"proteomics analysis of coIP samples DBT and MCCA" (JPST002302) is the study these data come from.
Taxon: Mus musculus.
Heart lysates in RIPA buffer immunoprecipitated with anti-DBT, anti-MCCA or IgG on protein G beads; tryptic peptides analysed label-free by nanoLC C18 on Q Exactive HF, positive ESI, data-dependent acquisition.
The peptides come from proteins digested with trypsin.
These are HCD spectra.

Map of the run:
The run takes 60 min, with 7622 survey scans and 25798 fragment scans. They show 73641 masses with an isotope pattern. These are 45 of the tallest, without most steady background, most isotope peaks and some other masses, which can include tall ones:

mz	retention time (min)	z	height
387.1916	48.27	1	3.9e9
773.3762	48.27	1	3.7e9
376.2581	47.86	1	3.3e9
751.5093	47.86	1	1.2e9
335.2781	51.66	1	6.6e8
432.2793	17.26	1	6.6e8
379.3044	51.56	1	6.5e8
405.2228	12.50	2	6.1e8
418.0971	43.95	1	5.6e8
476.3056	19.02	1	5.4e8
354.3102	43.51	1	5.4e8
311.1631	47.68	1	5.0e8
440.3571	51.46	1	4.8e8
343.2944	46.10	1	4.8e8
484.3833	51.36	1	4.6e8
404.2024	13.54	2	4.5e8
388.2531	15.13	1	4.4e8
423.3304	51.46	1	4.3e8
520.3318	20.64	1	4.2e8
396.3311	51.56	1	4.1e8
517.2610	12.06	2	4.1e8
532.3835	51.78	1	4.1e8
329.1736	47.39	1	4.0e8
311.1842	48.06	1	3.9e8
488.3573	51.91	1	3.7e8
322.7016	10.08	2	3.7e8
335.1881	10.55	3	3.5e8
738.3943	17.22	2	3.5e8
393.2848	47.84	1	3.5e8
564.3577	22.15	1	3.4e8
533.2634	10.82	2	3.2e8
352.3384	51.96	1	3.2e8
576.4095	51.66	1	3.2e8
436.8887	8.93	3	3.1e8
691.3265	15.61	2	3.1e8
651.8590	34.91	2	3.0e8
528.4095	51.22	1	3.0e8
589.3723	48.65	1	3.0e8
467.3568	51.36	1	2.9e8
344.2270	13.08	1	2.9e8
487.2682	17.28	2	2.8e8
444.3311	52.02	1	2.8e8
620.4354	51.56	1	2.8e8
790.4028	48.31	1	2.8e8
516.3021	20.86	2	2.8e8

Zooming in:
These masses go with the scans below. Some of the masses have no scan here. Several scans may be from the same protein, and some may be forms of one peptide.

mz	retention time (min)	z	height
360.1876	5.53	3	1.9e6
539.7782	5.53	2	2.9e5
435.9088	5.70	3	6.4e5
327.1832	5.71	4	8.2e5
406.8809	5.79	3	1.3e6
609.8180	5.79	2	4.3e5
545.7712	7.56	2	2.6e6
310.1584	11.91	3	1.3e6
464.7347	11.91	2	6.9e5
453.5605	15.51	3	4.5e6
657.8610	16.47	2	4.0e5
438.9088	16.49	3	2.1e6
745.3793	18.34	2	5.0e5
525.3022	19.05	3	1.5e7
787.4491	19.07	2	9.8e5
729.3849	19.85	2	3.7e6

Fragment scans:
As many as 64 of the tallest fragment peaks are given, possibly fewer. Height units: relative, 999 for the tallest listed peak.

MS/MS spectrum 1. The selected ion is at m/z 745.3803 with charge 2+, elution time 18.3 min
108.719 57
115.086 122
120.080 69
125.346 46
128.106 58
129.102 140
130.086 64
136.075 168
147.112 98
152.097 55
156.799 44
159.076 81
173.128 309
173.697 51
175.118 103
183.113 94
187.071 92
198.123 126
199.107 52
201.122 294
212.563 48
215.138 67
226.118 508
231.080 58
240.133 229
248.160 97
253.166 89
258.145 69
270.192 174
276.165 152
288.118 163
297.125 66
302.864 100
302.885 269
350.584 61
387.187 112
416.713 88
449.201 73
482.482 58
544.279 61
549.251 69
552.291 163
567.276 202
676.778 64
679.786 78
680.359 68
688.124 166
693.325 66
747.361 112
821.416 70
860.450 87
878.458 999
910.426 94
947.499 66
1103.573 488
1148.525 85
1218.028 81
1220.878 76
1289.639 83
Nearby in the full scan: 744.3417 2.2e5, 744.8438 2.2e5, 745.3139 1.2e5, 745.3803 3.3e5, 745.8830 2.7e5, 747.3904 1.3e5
Possible identities:
  VTGEPQPTITW(+31.99)TK (0.90)
Peak labels: {"y1 +K": 147.112, "y2 +T": 248.160, "y4 +TW(+31.99)": 567.276, "y5 +I": 680.359, "y7 +PT": 878.458, "y9 +PQ": 1103.573, "y9++": 552.291, "y11 +GE": 1289.639, "b2 +VT": 201.122, "b3 +G": 258.145, "b4 +E": 387.187, "y1-H2O": 129.102, "y1-NH3": 130.086, "y3-NH3": 449.201, "y7-H2O": 860.450, "b2-H2O": 183.113, "b3-H2O": 240.133, "a2": 173.128, "internal TG": 159.076, "internal GE": 187.071, "internal PQ-CO": 198.123, "internal PT": 199.107, "internal TI": 215.138, "internal PQ": 226.118, "internal TGE": 288.118}

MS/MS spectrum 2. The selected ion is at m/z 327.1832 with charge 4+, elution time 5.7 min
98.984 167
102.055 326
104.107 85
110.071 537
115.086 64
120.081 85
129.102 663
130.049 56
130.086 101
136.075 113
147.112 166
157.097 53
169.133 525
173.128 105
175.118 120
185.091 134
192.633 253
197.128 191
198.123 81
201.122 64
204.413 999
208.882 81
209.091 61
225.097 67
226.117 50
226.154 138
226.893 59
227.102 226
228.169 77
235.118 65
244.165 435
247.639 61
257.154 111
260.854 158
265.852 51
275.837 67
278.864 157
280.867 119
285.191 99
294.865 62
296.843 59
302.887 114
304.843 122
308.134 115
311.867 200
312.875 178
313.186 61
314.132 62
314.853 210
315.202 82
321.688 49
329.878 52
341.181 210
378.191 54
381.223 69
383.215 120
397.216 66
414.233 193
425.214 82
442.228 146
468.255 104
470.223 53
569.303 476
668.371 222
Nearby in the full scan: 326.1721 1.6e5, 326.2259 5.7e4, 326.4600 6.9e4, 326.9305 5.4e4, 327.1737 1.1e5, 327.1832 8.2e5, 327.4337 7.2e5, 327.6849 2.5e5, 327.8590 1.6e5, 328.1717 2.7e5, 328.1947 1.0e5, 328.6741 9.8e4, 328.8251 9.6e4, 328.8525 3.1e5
Possible identities:
  VKSPEPVTSHPK (0.99)
Peak labels: {"y1 +K": 147.112, "y2 +P": 244.165, "y3 +H": 381.223, "y4 +S": 468.255, "y5 +T": 569.303, "y6 +V": 668.371, "y7++ +P": 383.215, "b2 +VK": 228.169, "b3 +S": 315.202, "y1-H2O": 129.102, "y1-NH3": 130.086, "y2-H2O": 226.154, "y4-NH3++": 226.117, "internal KSP": 313.186, "internal SPE": 314.132, "internal VTSH": 425.214, "internal KSPE": 442.228, "imm(E)": 102.055, "imm(H)": 110.071}

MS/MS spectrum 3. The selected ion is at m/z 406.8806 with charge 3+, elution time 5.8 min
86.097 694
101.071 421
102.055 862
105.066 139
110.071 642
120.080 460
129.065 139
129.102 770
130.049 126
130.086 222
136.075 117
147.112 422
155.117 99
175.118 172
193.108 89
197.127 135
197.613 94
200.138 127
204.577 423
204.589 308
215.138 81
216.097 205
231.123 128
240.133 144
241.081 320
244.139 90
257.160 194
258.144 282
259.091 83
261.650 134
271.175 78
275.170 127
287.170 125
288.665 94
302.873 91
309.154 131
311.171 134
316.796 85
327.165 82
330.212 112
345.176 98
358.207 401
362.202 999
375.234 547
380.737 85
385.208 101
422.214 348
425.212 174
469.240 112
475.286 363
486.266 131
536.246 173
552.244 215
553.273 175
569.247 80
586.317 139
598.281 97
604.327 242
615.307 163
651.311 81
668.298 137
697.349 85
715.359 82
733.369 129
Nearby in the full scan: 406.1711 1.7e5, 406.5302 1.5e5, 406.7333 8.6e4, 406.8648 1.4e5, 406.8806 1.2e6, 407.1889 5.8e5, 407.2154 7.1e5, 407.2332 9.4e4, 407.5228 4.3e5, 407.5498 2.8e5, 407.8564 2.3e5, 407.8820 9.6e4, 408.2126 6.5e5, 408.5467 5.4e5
Possible identities:
  KASAQEEISQK (0.99)
Peak labels: {"y1 +K": 147.112, "y2 +Q": 275.170, "y3 +S": 362.202, "y4 +I": 475.286, "y5 +E": 604.327, "y6 +E": 733.369, "b2 +KA": 200.138, "b3 +S": 287.170, "b4 +A": 358.207, "b5 +Q": 486.266, "b6 +E": 615.307, "y1-H2O": 129.102, "y1-NH3": 130.086, "y2-H2O": 257.160, "y2-NH3": 258.144, "y3-NH3": 345.176, "y5-H2O": 586.317, "y6-H2O": 715.359, "y7-H2O++": 422.214, "b5-NH3": 469.240, "b6-NH3": 598.281, "a4": 330.212, "imm(L/I)": 86.097, "imm(Q)": 101.071, "imm(E)": 102.055}

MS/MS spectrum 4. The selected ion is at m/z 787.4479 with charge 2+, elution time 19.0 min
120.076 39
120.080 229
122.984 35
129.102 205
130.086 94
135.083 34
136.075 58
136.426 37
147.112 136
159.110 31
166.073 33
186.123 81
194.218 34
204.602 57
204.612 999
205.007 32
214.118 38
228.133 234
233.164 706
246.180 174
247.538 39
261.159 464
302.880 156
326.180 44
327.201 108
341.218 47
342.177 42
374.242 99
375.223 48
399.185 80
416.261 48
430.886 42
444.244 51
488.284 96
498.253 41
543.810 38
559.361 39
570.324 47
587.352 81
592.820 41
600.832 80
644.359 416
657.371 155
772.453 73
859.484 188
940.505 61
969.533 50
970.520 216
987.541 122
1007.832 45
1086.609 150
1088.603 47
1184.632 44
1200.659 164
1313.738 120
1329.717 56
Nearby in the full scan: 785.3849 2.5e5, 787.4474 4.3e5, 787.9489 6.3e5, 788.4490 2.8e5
Possible identities:
  FILNVQSKPTAEVK (0.99)
Peak labels: {"y1 +K": 147.112, "y2 +V": 246.180, "y3 +E": 375.223, "y6 +PTA": 644.359, "y7 +K": 772.453, "y8 +S": 859.484, "y9 +Q": 987.541, "y10 +V": 1086.609, "y10++": 543.810, "y11 +N": 1200.659, "y11++": 600.832, "y12 +L": 1313.738, "y12++": 657.371, "b2 +FI": 261.159, "b3 +L": 374.242, "b4 +N": 488.284, "b5 +V": 587.352, "y1-H2O": 129.102, "y1-NH3": 130.086, "y9-H2O": 969.533, "y9-NH3": 970.520, "b5-NH3": 570.324, "a2": 233.164, "a5": 559.361, "internal NV-CO": 186.123, "internal NV": 214.118, "internal LN": 228.133, "internal LNV": 327.201, "internal ILN": 341.218, "internal NVQ": 342.177, "internal PTAE": 399.185, "internal PTAEV": 498.253, "imm(F)": 120.080}

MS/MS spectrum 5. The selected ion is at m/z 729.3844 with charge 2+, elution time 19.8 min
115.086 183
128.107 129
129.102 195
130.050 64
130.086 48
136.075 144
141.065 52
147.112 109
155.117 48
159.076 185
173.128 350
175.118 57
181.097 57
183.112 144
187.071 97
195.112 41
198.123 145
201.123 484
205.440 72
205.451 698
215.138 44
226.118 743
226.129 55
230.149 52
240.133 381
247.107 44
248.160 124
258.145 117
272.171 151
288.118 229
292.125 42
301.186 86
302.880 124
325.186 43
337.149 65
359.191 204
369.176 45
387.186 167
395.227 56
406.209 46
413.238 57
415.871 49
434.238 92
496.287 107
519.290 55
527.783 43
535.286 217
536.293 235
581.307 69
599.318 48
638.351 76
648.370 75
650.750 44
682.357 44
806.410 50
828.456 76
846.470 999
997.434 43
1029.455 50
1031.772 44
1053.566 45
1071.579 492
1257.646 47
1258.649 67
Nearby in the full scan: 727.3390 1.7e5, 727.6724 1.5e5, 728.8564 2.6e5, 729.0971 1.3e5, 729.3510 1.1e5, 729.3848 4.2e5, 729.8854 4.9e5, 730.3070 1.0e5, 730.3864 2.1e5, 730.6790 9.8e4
Compared with scan 1, this peptide measures about 31.99 Da lighter. Shared peaks include that scan's b2, b3, b4, y1 and y2. Moved by the same mass, divided by the ion's charge: scan 1's y4 to 535.286, y5 to 648.370, y7 to 846.470, y9 to 1071.579, y9++ to 536.293.
Possible identities:
  VTGEPQPTITWTK (0.99)
Peak labels: {"y1 +K": 147.112, "y2 +T": 248.160, "y3 +W": 434.238, "y4 +T": 535.286, "y5 +I": 648.370, "y7 +PT": 846.470, "y9 +PQ": 1071.579, "y9++": 536.293, "y11 +GE": 1257.646, "b2 +VT": 201.123, "b3 +G": 258.145, "b4 +E": 387.186, "y1-H2O": 129.102, "y1-NH3": 130.086, "y7-H2O": 828.456, "y9-H2O": 1053.566, "y9-NH3++": 527.783, "b2-H2O": 183.112, "b3-H2O": 240.133, "b4-H2O": 369.176, "a2": 173.128, "a3": 230.149, "a4": 359.191, "internal TG-H2O": 141.065, "internal TG": 159.076, "internal GE": 187.071, "internal PQ-CO": 198.123, "internal TI": 215.138, "internal PQ": 226.118, "internal TGE": 288.118, "internal PTIT": 413.238, "internal PTITW": 599.318, "internal PQPTIT": 638.351, "y11 M+1": 1258.649}

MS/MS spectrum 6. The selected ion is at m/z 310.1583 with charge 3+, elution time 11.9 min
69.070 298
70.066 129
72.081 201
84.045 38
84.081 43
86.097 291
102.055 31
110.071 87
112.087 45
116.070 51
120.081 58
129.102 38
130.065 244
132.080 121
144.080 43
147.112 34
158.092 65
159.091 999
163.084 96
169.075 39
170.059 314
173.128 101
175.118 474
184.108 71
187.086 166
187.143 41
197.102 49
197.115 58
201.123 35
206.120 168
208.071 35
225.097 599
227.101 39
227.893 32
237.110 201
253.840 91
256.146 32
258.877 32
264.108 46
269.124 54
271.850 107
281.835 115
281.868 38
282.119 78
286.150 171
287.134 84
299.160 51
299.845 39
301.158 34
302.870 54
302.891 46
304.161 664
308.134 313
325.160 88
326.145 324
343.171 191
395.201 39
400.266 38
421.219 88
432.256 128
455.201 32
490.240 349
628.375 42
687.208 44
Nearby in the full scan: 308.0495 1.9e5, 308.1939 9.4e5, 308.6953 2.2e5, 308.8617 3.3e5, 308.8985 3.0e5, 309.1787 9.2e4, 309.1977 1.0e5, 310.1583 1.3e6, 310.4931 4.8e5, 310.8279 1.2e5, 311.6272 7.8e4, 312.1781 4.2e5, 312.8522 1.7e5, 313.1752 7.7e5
Possible identities:
  SHTIWER (0.99)
Peak labels: {"y1 +R": 175.118, "y2 +E": 304.161, "y3 +W": 490.240, "y6++ +HTI": 421.219, "b2 +SH": 225.097, "b3 +T": 326.145, "y1-NH3": 158.092, "y2-H2O": 286.150, "y2-NH3": 287.134, "y3-NH3++": 237.110, "b3-H2O": 308.134, "a2": 197.102, "imm(E-H2O)": 84.045, "imm(L/I)": 86.097, "imm(E)": 102.055, "imm(H)": 110.071, "imm(R-NH3)": 112.087, "imm(W)": 159.091}

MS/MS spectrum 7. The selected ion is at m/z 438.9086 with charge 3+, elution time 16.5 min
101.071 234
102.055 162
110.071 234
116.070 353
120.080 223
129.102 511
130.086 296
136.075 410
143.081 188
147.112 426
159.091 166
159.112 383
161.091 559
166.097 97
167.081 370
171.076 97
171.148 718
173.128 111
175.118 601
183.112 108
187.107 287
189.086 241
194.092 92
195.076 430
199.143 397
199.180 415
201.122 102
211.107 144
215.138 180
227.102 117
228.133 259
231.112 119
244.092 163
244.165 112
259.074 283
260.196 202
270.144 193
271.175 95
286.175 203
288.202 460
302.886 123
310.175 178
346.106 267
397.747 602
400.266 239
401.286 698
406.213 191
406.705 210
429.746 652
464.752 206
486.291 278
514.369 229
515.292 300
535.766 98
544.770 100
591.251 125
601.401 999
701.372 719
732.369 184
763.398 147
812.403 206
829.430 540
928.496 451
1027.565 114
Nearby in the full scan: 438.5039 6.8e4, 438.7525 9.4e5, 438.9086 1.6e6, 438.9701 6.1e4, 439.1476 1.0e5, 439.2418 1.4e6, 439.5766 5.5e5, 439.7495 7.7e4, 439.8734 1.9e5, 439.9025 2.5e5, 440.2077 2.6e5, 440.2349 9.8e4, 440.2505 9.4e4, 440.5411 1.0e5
Possible identities:
  TSVVVQWDRPK (0.99)
Peak labels: {"y1 +K": 147.112, "y2 +P": 244.165, "y3 +R": 400.266, "y4 +D": 515.292, "y5 +W": 701.372, "y6 +Q": 829.430, "y7 +V": 928.496, "y7++": 464.752, "y8 +V": 1027.565, "b2 +TS": 189.086, "b5 +VVV": 486.291, "y1-H2O": 129.102, "y1-NH3": 130.086, "y6-NH3": 812.403, "y6-H2O++": 406.213, "y6-NH3++": 406.705, "b2-H2O": 171.076, "b3-H2O": 270.144, "a2": 161.091, "internal SVV": 286.175, "imm(Q)": 101.071, "imm(W)": 159.091}

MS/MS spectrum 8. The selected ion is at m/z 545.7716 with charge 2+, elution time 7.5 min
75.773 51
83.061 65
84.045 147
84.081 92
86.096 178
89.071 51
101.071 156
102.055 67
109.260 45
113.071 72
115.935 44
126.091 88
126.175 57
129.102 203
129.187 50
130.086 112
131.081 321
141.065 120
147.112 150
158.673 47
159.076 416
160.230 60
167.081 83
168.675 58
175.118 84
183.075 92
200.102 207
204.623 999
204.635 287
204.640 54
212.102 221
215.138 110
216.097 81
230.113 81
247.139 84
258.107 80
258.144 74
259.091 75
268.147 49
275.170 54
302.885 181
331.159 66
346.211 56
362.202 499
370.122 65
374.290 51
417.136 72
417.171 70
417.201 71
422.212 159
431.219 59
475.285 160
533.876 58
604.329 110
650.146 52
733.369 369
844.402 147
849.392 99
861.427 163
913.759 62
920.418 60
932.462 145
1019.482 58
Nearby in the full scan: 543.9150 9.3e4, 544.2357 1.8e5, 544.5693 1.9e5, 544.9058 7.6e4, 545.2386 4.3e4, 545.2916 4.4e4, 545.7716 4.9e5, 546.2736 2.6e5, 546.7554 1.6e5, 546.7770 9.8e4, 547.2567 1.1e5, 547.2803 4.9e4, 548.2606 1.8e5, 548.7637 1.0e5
Relative to scan 3, the neutral mass is about 128.09 Da lighter. The peaks in common include scan 3's y1, y2, y3, y4, y5 and y6. Shifted by that mass: scan 3's b3 to 159.076 (b2 here), b4 to 230.113 (b3 here).
Possible identities:
  ASAQEEISQK (0.99)
Peak labels: {"y1 +K": 147.112, "y2 +Q": 275.170, "y3 +S": 362.202, "y4 +I": 475.285, "y5 +E": 604.329, "y6 +E": 733.369, "y7 +Q": 861.427, "y7++": 431.219, "y8 +A": 932.462, "b2 +AS": 159.076, "b3 +A": 230.113, "y1-H2O": 129.102, "y1-NH3": 130.086, "y2-NH3": 258.144, "y7-NH3": 844.402, "y7-H2O++": 422.212, "b2-H2O": 141.065, "b3-H2O": 212.102, "a2": 131.081, "internal AQ": 200.102, "internal SQ": 216.097, "internal QE": 258.107, "internal EE": 259.091, "imm(E-H2O)": 84.045, "imm(K-NH3)": 84.081, "imm(L/I)": 86.096, "imm(Q)": 101.071, "imm(E)": 102.055}

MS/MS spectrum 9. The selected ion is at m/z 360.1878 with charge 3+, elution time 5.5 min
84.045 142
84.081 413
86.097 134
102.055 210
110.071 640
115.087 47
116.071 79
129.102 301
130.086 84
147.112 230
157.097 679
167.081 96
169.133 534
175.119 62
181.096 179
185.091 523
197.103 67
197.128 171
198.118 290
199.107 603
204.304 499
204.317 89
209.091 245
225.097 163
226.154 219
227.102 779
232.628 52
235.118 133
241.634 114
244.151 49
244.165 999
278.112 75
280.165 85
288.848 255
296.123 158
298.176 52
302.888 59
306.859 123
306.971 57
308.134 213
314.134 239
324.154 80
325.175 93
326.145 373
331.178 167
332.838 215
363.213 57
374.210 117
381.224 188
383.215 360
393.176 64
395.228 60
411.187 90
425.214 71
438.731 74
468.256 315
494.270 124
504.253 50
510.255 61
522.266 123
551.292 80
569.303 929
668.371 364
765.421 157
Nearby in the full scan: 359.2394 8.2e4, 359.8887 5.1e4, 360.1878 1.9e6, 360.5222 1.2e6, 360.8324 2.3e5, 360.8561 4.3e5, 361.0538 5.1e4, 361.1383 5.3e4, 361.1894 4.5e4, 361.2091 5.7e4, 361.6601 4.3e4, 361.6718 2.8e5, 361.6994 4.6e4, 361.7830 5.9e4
Relative to scan 2, the neutral mass is about 227.16 Da lighter. Recurring here: that scan's y1, y2, y3, y4, y5, y6 and y7++.
Possible identities:
  SPEPVTSHPK (0.98)
Peak labels: {"y1 +K": 147.112, "y2 +P": 244.165, "y3 +H": 381.224, "y4 +S": 468.256, "y5 +T": 569.303, "y6 +V": 668.371, "y7 +P": 765.421, "y7++": 383.215, "y9+++ +PE": 331.178, "b2 +SP": 185.091, "b3 +E": 314.134, "b4 +P": 411.187, "b5 +V": 510.255, "y1-H2O": 129.102, "y1-NH3": 130.086, "y2-H2O": 226.154, "y3-H2O": 363.213, "y5-H2O": 551.292, "y7-H2O++": 374.210, "y8-H2O++": 438.731, "b2-H2O": 167.081, "b3-H2O": 296.123, "b4-H2O": 393.176, "a2": 157.097, "internal PV-CO": 169.133, "internal SH-CO": 197.103, "internal PV": 197.128, "internal PE-CO": 199.107, "internal PE-H2O": 209.091, "internal SH": 225.097, "internal PE": 227.102, "internal HP": 235.118, "internal PVT-H2O": 280.165, "internal PVT": 298.176, "internal TSH-H2O": 308.134, "internal PEP": 324.154, "internal TSH": 326.145, "internal VTSH": 425.214, "internal PVTSH": 522.266, "imm(E-H2O)": 84.045, "imm(K-NH3)": 84.081, "imm(E)": 102.055, "imm(H)": 110.071}

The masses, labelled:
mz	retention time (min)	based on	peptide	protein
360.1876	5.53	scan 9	SPEPVTSHPK	Ttn
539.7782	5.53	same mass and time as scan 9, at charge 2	SPEPVTSHPK	Ttn
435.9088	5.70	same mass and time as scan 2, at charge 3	VKSPEPVTSHPK	Ttn
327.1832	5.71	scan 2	VKSPEPVTSHPK	Ttn
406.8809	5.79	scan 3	KASAQEEISQK	Ttn
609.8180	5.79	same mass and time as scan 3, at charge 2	KASAQEEISQK	Ttn
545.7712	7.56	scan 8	ASAQEEISQK	Ttn
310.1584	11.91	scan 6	SHTIWER	Myom2
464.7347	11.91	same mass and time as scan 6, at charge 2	SHTIWER	Myom2
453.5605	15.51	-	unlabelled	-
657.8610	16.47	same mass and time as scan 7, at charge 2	TSVVVQWDRPK	Myom2
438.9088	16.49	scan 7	TSVVVQWDRPK	Myom2
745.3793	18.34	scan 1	VTGEPQPTITW(+31.99)TK	Ttn
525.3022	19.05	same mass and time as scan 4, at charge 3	FILNVQSKPTAEVK	Ttn
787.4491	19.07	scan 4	FILNVQSKPTAEVK	Ttn
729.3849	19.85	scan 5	VTGEPQPTITWTK	Ttn

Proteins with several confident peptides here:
- Scans 1, 2, 3, 4, 5, 8 and 9: 6 peptides of Titin (Ttn, A2ASS6). These scans cover residues 34182-34195, 34474-34485, 34664-34676 and 34754-34764 of its 35213 residues.
- Scans 6 and 7: 2 peptides of Myomesin 2 (Myom2, Q14BI5). These scans cover residues 162-168 and 626-636 of its 1463 residues.